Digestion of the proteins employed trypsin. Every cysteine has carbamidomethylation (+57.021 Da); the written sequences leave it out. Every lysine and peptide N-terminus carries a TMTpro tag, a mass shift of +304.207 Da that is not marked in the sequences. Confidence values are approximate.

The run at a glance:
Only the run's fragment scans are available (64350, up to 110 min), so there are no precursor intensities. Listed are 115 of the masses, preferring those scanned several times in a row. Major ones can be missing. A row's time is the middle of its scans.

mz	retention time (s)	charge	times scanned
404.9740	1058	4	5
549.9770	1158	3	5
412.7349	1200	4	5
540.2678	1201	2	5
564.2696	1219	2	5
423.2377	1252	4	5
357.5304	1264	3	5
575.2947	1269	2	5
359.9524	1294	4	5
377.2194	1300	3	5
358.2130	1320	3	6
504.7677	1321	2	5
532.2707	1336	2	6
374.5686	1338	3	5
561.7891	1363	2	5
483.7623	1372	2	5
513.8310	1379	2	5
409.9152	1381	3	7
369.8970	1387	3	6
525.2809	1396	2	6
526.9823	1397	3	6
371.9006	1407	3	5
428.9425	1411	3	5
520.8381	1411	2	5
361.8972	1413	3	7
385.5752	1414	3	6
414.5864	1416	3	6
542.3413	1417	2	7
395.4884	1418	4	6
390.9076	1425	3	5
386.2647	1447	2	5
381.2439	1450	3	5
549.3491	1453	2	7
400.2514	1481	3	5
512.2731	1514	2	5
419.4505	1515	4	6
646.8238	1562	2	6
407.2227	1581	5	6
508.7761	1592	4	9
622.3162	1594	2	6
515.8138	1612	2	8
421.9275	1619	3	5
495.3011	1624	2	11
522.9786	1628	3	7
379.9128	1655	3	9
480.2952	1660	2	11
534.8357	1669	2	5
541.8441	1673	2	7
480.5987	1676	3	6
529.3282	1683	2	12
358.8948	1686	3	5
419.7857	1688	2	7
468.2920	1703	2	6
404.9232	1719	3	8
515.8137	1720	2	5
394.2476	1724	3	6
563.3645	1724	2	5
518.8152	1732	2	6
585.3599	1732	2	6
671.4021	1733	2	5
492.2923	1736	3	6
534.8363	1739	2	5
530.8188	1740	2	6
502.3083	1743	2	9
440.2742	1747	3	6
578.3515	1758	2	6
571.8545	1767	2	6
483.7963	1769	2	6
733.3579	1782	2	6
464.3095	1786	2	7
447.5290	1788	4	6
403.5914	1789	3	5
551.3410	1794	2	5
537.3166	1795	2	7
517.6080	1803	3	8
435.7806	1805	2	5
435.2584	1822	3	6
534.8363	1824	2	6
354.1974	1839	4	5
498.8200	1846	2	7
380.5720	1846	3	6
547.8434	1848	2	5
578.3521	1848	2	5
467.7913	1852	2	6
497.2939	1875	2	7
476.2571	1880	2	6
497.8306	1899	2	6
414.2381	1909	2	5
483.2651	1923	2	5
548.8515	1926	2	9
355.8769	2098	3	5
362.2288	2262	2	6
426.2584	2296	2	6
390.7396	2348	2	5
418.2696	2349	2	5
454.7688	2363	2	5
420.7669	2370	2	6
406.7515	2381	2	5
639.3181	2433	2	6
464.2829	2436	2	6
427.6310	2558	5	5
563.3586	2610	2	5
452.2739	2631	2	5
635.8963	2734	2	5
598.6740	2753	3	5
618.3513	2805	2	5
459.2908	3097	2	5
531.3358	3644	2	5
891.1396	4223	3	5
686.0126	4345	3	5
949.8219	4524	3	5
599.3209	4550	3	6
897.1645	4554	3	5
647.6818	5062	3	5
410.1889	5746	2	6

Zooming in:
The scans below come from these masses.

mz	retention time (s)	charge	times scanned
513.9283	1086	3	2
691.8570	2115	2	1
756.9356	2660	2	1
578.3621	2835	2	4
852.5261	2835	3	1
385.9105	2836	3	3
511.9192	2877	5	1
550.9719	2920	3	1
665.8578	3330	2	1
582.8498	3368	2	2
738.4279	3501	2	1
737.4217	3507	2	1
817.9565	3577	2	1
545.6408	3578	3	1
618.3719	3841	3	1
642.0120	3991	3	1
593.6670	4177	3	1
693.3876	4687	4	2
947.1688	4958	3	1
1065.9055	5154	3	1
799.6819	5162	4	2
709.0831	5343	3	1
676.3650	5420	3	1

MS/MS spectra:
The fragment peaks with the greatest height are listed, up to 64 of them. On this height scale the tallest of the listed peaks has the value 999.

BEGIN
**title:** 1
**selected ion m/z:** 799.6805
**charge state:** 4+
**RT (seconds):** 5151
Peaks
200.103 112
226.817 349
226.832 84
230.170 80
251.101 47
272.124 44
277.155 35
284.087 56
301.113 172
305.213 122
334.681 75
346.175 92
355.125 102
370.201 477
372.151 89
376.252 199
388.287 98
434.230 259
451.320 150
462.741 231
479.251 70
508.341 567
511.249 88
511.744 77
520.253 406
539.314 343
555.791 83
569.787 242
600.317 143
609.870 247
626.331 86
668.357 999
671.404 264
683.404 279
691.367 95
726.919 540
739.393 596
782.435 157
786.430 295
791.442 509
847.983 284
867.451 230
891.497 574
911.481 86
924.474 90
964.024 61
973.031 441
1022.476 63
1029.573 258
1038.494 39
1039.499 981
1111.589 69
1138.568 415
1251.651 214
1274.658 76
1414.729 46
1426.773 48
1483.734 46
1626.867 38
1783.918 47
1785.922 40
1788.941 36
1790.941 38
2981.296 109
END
Sequence: AYEAQGDVLYSIESFKDYGK (firm)
Ions assigned: 200.103 int AQ; 251.101 int YS; 272.124 int GDV; 277.155 int LY; 301.113 int QGD; 305.213 whole tag; 372.151 int AQGD; 376.252 b1; 451.320 y1; 508.341 y2; 539.314 b2; 609.870 y5²⁺; 668.357 b3; 671.404 y3; 683.404 y6²⁺; 726.919 y7²⁺; 739.393 b4; 782.435 y8-H2O²⁺; 786.430 y4; 791.442 y8²⁺; 847.983 y9²⁺; 867.451 b5; 891.497 y10²⁺; 924.474 b6; 964.024 y11-H2O²⁺; 973.031 y11²⁺; 1022.476 b7-NH3; 1029.573 y12²⁺; 1039.499 b7; 1138.568 b8; 1251.651 b9; 1483.734 b11-H2O

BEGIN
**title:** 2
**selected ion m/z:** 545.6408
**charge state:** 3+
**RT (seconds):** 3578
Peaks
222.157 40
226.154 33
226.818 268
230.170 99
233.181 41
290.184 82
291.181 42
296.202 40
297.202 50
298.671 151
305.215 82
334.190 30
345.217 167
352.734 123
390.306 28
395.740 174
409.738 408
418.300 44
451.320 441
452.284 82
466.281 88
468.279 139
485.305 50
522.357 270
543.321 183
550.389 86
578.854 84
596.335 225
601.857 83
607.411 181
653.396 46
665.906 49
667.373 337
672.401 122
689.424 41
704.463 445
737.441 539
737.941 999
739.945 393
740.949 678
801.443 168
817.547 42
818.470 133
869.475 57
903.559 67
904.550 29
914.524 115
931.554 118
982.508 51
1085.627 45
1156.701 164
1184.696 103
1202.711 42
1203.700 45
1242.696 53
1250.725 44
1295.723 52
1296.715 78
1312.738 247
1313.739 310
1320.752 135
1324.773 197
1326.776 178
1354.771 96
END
Sequence: YQAVTDMAK (firm)
Ions assigned: 305.215 whole tag; 451.320 y1; 468.279 b1; 522.357 y2; 596.335 b2; 653.396 y3; 667.373 b3; 869.475 y5; 982.508 b6
Another precursor seems to contribute: LRDELPGVK [z=3] - 550.389 y2; 607.411 y3; 689.424 b3; 704.463 y4; 817.547 y5; 818.470 b4; 931.554 b5; 1085.627 b7; 1184.696 b8

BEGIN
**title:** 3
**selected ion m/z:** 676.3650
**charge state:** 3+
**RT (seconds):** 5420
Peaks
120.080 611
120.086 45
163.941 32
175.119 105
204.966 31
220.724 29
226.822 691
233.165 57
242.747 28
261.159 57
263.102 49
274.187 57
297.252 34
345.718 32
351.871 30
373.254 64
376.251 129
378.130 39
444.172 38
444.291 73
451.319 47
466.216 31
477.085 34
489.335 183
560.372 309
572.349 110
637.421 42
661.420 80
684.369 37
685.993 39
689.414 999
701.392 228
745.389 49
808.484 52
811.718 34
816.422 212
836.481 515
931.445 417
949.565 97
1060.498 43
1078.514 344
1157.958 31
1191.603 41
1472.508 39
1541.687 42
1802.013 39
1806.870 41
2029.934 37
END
Sequence: ALAEFLFDDEQAVVR (firm)
Ions assigned: 120.080 immonium F; 175.119 y1; 233.165 int FL-CO; 261.159 int FL; 263.102 int FD; 274.187 y2; 373.254 y3; 376.251 b1; 378.130 int FDD; 444.172 int DEQA; 444.291 y4; 489.335 b2; 560.372 b3; 572.349 y5; 661.420 a4; 684.369 y6-NH3; 689.414 b4; 701.392 y6; 808.484 a5; 816.422 y7; 836.481 b5; 931.445 y8; 949.565 b6; 1060.498 y9-H2O; 1078.514 y9; 1191.603 y10

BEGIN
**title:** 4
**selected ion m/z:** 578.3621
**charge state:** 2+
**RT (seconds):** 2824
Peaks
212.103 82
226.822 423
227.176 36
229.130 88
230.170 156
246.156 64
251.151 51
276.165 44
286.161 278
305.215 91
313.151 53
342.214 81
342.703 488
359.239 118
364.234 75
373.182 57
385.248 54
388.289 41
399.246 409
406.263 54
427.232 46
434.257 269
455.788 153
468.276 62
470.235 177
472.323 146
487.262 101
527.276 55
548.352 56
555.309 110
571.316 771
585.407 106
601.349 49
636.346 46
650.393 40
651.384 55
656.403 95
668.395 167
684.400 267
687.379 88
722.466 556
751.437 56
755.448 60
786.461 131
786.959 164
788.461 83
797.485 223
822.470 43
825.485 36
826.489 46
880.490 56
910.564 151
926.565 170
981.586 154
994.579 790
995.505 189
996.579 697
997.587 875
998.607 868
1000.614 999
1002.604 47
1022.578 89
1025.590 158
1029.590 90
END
Sequence: EHILLAR (firm)
Ions assigned: 229.130 y2-NH3; 246.156 y2; 305.215 whole tag; 342.214 y3-NH3; 359.239 y3; 364.234 int HIL; 399.246 b4²⁺; 406.263 a1; 434.257 b1; 455.788 b5²⁺; 472.323 y4; 571.316 b2; 585.407 y5; 656.403 a3; 684.400 b3; 722.466 y6; 797.485 b4; 910.564 b5

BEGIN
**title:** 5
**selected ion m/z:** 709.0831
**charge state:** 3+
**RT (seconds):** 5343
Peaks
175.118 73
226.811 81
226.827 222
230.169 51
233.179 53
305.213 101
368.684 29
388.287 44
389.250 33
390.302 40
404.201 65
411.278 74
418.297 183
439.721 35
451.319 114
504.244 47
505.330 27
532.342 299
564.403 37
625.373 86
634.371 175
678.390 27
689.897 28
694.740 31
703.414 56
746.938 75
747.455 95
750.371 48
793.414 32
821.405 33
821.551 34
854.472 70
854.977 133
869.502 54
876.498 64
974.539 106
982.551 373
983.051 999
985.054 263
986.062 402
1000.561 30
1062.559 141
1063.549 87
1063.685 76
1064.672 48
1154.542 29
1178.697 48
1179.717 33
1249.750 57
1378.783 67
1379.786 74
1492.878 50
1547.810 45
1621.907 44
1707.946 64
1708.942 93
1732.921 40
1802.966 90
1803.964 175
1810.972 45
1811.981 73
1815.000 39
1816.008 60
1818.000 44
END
Sequence: ISEIEADLEKLTR (firm)
Ions assigned: 175.118 y1; 305.213 whole tag; 389.250 y3; 390.302 a1; 411.278 y4²⁺; 418.297 b1; 505.330 b2; 532.342 y6²⁺; 625.373 y8²⁺; 634.371 b3; 689.897 y9²⁺; 747.455 b4; 821.551 y4; 854.472 y12²⁺; 854.977 y12²⁺ 13C; 876.498 b5; 1062.559 b7; 1063.685 y6; 1178.697 y7; 1249.750 y8; 1378.783 y9; 1379.786 y9 13C; 1707.946 y12; 1708.942 y12 13C

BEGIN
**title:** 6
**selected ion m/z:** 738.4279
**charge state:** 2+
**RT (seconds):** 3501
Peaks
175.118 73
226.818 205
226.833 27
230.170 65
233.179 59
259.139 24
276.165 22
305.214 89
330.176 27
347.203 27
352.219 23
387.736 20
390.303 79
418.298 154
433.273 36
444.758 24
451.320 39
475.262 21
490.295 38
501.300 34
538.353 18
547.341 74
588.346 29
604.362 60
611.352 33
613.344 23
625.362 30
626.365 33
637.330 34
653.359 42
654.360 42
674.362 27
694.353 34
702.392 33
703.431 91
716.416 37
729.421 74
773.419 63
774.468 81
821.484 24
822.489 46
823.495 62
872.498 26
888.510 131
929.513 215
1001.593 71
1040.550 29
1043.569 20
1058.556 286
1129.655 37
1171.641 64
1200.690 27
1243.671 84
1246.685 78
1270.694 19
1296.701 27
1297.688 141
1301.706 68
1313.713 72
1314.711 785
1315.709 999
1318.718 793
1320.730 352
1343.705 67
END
Sequence: IEGVANLQATR (firm)
Ions assigned: 175.118 y1; 259.139 y2-NH3; 276.165 y2; 305.214 whole tag; 330.176 y3-NH3; 347.203 y3; 390.303 a1; 418.298 b1; 475.262 y4; 547.341 b2; 588.346 y5; 604.362 b3; 702.392 y6; 703.431 b4; 729.421 parent-H2O²⁺; 773.419 y7; 774.468 b5; 872.498 y8; 888.510 b6; 929.513 y9; 1001.593 b7; 1040.550 y10-H2O; 1058.556 y10; 1129.655 b8; 1200.690 b9

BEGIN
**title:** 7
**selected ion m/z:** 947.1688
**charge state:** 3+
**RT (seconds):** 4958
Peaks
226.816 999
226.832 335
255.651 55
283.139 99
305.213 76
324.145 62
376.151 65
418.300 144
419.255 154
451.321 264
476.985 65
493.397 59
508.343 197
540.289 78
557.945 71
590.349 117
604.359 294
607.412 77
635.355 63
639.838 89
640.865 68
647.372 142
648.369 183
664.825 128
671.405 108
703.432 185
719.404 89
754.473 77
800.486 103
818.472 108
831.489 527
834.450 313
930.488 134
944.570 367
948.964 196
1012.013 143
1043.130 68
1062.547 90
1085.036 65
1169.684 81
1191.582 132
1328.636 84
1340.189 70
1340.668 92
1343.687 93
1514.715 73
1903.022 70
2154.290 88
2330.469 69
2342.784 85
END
Sequence: IADVQLPQGVWHEDEFYGK (firm)
Ions assigned: 283.139 int PQG; 305.213 whole tag; 324.145 int WH; 418.300 b1; 451.321 y1; 508.343 y2; 604.359 b3; 664.825 y8²⁺; 671.405 y3; 703.432 b4; 818.472 y4; 831.489 b5; 930.488 y5-NH3; 944.570 b6; 1062.547 y6; 1085.036 b16²⁺; 1169.684 b8; 1191.582 y7; 1328.636 y8; 1514.715 y9

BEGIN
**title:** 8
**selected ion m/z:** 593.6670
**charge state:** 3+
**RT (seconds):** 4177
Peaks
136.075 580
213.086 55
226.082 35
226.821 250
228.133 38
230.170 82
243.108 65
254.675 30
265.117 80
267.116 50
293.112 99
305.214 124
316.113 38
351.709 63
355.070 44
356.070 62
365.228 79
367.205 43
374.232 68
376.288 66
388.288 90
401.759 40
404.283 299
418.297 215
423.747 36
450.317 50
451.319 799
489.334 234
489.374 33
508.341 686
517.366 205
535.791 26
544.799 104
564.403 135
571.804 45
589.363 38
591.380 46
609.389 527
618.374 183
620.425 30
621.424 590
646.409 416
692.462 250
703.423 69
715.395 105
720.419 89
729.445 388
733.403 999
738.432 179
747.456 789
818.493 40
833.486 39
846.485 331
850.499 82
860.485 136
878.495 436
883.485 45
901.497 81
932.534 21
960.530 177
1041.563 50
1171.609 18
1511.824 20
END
Sequence: VIETMYETGK (firm)
Ions assigned: 136.075 immonium Y; 254.675 y2²⁺; 265.117 int YE-CO; 293.112 int YE; 305.214 whole tag; 376.288 a1; 404.283 b1; 451.319 y1; 489.374 a2; 508.341 y2; 517.366 b2; 591.380 y3-H2O; 609.389 y3; 646.409 b3; 720.419 y4-H2O; 729.445 b4-H2O; 738.432 y4; 747.456 b4; 850.499 a5; 860.485 b5-H2O; 878.495 b5; 883.485 y5-H2O; 901.497 y5; 1041.563 b6

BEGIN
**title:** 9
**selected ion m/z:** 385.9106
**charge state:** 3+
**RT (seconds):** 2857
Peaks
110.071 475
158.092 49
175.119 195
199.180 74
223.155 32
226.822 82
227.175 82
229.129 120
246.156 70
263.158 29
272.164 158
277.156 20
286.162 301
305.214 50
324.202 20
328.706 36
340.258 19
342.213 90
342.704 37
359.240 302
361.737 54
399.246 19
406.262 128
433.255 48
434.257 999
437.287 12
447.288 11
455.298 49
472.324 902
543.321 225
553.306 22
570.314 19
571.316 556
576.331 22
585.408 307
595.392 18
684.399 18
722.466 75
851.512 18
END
Same neutral mass as scan 4, at another charge. The peaks in common include scan 4's b2, b3, b4²⁺, y2, y3, y4, y5 and y6.
Sequence: EHILLAR (firm)
Ions assigned: 110.071 immonium H; 158.092 y1-NH3; 175.119 y1; 199.180 int IL-CO; 227.175 int IL; 229.129 y2-NH3; 246.156 y2; 277.156 b2-H2O²⁺; 286.162 b2²⁺; 305.214 whole tag; 340.258 int ILL; 342.213 y3-NH3; 342.704 b3²⁺; 359.240 y3; 361.737 y6²⁺; 399.246 b4²⁺; 406.262 a1; 434.257 b1; 455.298 y4-NH3; 472.324 y4; 543.321 a2; 553.306 b2-H2O; 571.316 b2; 585.408 y5; 684.399 b3; 722.466 y6

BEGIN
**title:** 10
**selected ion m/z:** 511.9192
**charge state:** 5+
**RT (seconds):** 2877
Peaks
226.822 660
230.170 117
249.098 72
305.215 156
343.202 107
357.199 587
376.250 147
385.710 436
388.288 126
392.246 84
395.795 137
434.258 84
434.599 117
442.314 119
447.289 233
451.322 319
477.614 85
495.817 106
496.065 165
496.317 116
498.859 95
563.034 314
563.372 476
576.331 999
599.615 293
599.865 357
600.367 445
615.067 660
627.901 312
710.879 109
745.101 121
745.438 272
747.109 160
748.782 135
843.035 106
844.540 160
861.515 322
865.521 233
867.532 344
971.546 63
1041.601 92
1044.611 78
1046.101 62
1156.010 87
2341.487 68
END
Sequence: AAEHGVKEEIKK (firm)
Ions assigned: 305.215 whole tag; 357.199 b4²⁺; 376.250 b1; 385.710 b5²⁺; 434.599 b7³⁺; 442.314 y2²⁺; 447.289 b2; 451.322 y1; 477.614 b8³⁺; 498.859 y3²⁺; 563.034 y6³⁺; 563.372 y4²⁺; 576.331 b3; 615.067 y8³⁺; 627.901 y5²⁺; 1044.611 b11-NH3²⁺

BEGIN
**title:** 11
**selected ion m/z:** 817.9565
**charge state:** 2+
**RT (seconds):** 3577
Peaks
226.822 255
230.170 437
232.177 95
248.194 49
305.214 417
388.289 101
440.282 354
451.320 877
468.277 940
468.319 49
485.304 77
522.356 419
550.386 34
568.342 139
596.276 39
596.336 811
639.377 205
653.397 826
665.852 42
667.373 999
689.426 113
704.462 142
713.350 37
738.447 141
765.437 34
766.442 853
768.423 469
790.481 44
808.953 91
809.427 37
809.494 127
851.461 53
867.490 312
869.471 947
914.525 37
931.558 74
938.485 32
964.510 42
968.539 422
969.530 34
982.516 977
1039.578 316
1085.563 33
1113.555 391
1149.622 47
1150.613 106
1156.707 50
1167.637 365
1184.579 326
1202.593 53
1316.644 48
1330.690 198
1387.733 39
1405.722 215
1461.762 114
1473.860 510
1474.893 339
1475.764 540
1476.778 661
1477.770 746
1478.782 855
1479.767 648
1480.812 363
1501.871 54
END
Same neutral mass as scan 2, in a different charge state and at about the same time. The peaks in common include that scan's b1, b2, b3, b6, y1, y2, y3 and y5.
Sequence: YQAVTDMAK (firm)
Ions assigned: 305.214 whole tag; 440.282 a1; 451.320 y1; 468.277 b1; 522.356 y2; 568.342 a2; 596.336 b2; 639.377 a3; 653.397 y3; 667.373 b3; 738.447 a4; 766.442 b4; 768.423 y4; 808.953 parent-H2O²⁺; 851.461 y5-H2O; 867.490 b5; 869.471 y5; 964.510 b6-H2O; 968.539 y6; 982.516 b6; 1039.578 y7; 1085.563 a7; 1113.555 b7; 1149.622 y8-H2O; 1150.613 y8-NH3; 1167.637 y8

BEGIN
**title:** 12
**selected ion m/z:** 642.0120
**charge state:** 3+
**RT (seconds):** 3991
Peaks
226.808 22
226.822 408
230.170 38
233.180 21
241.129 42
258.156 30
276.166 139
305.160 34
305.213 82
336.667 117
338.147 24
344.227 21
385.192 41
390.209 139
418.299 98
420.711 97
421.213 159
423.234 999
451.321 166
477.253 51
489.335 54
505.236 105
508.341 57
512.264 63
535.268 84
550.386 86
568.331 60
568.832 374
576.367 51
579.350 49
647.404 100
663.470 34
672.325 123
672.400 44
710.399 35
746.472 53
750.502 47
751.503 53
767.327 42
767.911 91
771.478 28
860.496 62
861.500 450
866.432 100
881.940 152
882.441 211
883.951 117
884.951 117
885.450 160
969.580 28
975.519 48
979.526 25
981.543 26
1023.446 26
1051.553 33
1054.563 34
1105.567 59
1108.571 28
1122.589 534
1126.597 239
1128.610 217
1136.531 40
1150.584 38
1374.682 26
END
Sequence: VREVLQQFDDQSR (good)
Ions assigned: 305.213 whole tag; 390.209 y3; 505.236 y4; 579.350 b7²⁺; 672.400 b3-NH3; 710.399 b9²⁺; 767.327 y6; 767.911 b10²⁺; 1023.446 y8; 1136.531 y9
Another precursor seems to contribute: LASAVDTRF [z=2] - 423.234 y3; 489.335 b2; 576.367 b3; 647.404 b4; 746.472 b5; 861.500 b6; 866.432 y8

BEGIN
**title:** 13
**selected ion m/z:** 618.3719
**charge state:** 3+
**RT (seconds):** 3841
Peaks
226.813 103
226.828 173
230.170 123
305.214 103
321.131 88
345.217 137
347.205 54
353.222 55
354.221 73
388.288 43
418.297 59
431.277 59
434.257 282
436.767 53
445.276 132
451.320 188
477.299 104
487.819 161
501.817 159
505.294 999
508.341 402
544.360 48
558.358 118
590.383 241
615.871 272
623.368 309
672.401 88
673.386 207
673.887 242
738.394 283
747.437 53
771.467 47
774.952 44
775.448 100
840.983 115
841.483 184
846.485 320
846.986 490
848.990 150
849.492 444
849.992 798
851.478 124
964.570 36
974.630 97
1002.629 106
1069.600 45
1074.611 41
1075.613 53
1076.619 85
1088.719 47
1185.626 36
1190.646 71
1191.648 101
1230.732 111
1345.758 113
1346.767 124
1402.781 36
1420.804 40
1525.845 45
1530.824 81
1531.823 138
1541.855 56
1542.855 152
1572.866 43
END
Sequence: LRDVTIIDDGK (firm)
Ions assigned: 305.214 whole tag; 345.217 b3²⁺; 418.297 b1; 445.276 b5²⁺; 451.320 y1; 501.817 b6²⁺; 508.341 y2; 558.358 b7²⁺; 615.871 b8²⁺; 623.368 y3; 672.401 b3-NH3; 673.386 b9²⁺; 673.887 b9²⁺ 13C; 738.394 y4; 771.467 b4-NH3; 851.478 y5; 964.570 y6; 974.630 a6; 1002.629 b6; 1230.732 b8; 1345.758 b9; 1346.767 b9 13C; 1402.781 b10

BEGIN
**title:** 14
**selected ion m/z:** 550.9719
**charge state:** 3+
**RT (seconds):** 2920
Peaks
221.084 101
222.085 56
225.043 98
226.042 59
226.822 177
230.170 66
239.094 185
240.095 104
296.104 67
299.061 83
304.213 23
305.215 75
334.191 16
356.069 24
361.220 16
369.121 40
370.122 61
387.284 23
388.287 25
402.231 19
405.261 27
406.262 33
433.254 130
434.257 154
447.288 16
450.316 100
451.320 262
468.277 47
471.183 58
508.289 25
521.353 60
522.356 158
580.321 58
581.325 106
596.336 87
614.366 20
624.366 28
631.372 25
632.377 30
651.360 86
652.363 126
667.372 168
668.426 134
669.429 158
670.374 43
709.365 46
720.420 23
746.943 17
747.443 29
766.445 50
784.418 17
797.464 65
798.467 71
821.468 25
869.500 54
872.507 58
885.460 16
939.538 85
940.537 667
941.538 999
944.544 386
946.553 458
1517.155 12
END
Relative to scan 2, this peptide measures about 15.99 Da heavier. Recurring here: that scan's b1, b2, b3, y1 and y2. Shifted by that mass: that scan's y5 to 885.460.
Sequence: YQAVTDM[Oxidation]AK (good)
Ions assigned: 305.215 whole tag; 451.320 y1; 468.277 b1; 522.356 y2; 596.336 b2; 652.363 y3-NH3; 667.372 b3; 720.420 y4-CH4SO; 766.445 b4; 784.418 y4; 821.468 y5-CH4SO; 885.460 y5

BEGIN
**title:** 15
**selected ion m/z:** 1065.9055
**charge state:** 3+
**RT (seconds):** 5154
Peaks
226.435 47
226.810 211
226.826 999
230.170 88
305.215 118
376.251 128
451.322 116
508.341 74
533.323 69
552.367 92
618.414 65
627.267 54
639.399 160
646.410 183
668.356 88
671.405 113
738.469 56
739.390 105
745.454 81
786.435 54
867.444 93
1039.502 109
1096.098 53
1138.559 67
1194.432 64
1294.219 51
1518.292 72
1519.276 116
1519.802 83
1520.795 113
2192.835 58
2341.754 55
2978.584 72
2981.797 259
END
Same neutral mass as scan 1, in a different charge state and at about the same time. Shared peaks include that scan's b4, b5, b7, b8, y1, y2, y3 and y4.
Sequence: AYEAQGDVLYSIESFKDYGK (firm)
Ions assigned: 305.215 whole tag; 376.251 b1; 451.322 y1; 508.341 y2; 668.356 b3; 671.405 y3; 739.390 b4; 786.435 y4; 867.444 b5; 1039.502 b7; 1138.559 b8

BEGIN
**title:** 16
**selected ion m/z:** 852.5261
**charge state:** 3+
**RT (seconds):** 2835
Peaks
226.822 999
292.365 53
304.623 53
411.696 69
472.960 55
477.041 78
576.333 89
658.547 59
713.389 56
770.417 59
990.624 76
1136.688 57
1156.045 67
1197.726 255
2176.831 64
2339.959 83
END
Sequence: AAEHGVKEEIKK (good)
Ions assigned: 576.333 b3; 713.389 b4; 770.417 b5; 990.624 y9²⁺

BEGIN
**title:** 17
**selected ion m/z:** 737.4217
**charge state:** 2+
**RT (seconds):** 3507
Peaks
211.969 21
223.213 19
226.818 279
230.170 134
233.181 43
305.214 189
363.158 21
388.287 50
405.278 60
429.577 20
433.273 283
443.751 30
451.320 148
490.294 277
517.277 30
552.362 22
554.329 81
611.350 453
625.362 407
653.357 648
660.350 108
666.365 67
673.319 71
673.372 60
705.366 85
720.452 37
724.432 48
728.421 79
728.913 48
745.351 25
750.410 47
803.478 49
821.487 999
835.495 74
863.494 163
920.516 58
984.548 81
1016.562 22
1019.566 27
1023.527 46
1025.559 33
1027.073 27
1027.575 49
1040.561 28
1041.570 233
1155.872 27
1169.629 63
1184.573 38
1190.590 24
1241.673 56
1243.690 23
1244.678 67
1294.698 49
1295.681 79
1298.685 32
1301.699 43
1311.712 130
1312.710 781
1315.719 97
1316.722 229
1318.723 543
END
Sequence: none found

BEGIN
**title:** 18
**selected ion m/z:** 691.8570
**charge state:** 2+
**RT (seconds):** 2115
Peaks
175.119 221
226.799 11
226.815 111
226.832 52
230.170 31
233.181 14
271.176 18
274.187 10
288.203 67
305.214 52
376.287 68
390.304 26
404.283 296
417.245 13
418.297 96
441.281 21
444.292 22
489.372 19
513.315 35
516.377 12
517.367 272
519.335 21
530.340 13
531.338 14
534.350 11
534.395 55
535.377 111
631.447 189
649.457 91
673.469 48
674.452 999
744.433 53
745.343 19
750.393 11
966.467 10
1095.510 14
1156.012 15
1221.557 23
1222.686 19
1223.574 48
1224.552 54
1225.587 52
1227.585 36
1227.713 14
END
Sequence: SGETASEELR (fair)
Ions assigned: 175.119 y1; 271.176 y2-NH3; 288.203 y2; 305.214 whole tag; 417.245 y3; 750.393 b5; 966.467 b7; 1095.510 b8

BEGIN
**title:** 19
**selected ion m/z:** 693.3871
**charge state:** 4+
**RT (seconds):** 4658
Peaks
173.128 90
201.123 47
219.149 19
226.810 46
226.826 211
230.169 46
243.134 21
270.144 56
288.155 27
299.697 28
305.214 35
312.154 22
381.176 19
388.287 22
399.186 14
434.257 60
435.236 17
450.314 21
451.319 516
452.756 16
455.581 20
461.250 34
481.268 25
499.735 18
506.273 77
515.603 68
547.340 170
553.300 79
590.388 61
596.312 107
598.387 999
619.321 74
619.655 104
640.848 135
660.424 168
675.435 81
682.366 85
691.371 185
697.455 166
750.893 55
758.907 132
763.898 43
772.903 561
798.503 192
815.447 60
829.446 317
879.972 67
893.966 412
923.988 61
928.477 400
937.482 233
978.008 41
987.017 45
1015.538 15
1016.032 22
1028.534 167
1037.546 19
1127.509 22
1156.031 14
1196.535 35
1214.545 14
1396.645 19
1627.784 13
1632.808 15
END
Sequence: ELIPHRDDTYLESVTVFK (firm)
Ions assigned: 173.128 int VT-CO; 201.123 int VT; 243.134 int LE; 270.144 int SVT-H2O; 288.155 int SVT; 299.697 y2²⁺; 305.214 whole tag; 434.257 b1; 451.319 y1; 461.250 b9³⁺; 515.603 b10³⁺; 547.340 b2; 553.300 b11³⁺; 596.312 b12³⁺; 598.387 y2; 640.848 b8²⁺; 660.424 b3; 682.366 b9-H2O²⁺; 691.371 b9²⁺; 697.455 y3; 763.898 b10-H2O²⁺; 772.903 b10²⁺; 798.503 y4; 829.446 b11²⁺; 893.966 b12²⁺; 928.477 b13-H2O²⁺; 937.482 b13²⁺; 978.008 b14-H2O²⁺; 987.017 b14²⁺; 1028.534 b15-H2O²⁺; 1037.546 b15²⁺

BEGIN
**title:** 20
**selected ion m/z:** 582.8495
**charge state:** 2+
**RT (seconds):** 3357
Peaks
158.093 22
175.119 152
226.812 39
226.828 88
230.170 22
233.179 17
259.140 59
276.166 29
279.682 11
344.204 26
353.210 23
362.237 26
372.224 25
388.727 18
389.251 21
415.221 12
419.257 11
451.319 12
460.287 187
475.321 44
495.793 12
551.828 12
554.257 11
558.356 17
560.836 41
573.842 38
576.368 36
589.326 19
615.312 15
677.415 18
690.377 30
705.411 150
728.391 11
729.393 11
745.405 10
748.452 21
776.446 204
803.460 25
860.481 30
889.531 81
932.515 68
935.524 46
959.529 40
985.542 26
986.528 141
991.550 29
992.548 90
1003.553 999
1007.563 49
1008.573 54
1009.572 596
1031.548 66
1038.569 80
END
Sequence: GLTEALTR (firm)
Ions assigned: 158.093 y1-NH3; 175.119 y1; 259.140 y2-NH3; 276.166 y2; 362.237 b1; 372.224 y3-NH3; 389.251 y3; 415.221 int LTEA; 460.287 y4; 475.321 b2; 558.356 b3-H2O; 573.842 parent-H2O²⁺; 576.368 b3; 589.326 y5; 677.415 a4; 690.377 y6; 705.411 b4; 748.452 a5; 776.446 b5; 803.460 y7; 889.531 b6

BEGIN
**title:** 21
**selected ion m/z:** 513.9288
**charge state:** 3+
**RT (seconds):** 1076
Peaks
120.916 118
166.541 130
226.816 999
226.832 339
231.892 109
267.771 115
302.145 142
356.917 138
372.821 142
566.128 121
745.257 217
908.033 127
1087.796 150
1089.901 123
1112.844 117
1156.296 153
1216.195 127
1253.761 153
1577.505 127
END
Sequence: not identified

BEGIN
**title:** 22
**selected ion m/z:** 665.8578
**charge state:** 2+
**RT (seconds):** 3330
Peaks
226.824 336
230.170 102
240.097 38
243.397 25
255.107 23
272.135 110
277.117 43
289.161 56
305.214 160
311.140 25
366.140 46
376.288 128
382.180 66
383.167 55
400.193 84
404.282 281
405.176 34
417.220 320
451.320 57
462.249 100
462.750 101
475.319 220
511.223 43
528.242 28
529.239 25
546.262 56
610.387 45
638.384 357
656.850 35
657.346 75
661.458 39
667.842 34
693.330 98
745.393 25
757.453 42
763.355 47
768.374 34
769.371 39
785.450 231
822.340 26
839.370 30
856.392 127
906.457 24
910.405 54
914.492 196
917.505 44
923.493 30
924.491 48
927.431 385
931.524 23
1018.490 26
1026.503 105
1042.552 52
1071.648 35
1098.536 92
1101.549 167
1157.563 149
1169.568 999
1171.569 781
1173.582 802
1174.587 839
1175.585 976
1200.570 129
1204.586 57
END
Sequence: VAYFEQNR (firm)
Ions assigned: 272.135 y2-NH3; 289.161 y2; 305.214 whole tag; 376.288 a1; 400.193 y3-NH3; 404.282 b1; 405.176 int FEQ; 417.220 y3; 475.319 b2; 529.239 y4-NH3; 546.262 y4; 610.387 a3; 638.384 b3; 656.850 parent-H2O²⁺; 657.346 parent-NH3²⁺; 693.330 y5; 757.453 a4; 785.450 b4; 839.370 y6-NH3; 856.392 y6; 910.405 y7-NH3; 914.492 b5; 927.431 y7; 1042.552 b6

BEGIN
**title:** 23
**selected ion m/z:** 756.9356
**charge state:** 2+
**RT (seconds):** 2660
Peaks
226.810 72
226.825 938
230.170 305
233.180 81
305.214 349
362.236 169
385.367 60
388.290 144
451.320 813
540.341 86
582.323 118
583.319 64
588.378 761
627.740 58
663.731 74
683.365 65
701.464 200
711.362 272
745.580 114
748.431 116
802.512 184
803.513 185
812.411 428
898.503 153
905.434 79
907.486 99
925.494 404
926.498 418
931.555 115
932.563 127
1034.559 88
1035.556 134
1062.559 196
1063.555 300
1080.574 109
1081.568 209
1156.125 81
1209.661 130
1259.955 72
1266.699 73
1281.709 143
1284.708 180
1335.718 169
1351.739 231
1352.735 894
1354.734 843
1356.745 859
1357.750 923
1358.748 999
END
Sequence: GGYETLHK (firm)
Ions assigned: 305.214 whole tag; 362.236 b1; 451.320 y1; 582.323 b3; 588.378 y2; 683.365 a4; 701.464 y3; 711.362 b4; 748.431 parent-NH3²⁺; 802.512 y4; 803.513 y4 13C; 812.411 b5; 907.486 b6-H2O; 925.494 b6; 926.498 b6 13C; 931.555 y5; 932.563 y5 13C; 1034.559 a7; 1062.559 b7

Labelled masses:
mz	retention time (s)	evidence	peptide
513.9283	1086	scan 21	unknown
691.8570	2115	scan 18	SGETASEELR (uncertain)
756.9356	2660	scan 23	GGYETLHK
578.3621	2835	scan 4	EHILLAR
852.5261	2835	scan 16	AAEHGVKEEIKK
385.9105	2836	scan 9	EHILLAR
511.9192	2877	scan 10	AAEHGVKEEIKK
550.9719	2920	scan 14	YQAVTDM[Oxidation]AK
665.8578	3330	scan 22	VAYFEQNR
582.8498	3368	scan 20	GLTEALTR
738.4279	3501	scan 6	IEGVANLQATR
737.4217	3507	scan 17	unknown
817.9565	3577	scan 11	YQAVTDMAK
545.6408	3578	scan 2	YQAVTDMAK
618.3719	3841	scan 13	LRDVTIIDDGK
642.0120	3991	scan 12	VREVLQQFDDQSR
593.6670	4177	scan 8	VIETMYETGK
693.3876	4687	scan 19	ELIPHRDDTYLESVTVFK
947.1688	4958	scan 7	IADVQLPQGVWHEDEFYGK
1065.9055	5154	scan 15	AYEAQGDVLYSIESFKDYGK
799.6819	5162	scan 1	AYEAQGDVLYSIESFKDYGK
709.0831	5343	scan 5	ISEIEADLEKLTR
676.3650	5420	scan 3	ALAEFLFDDEQAVVR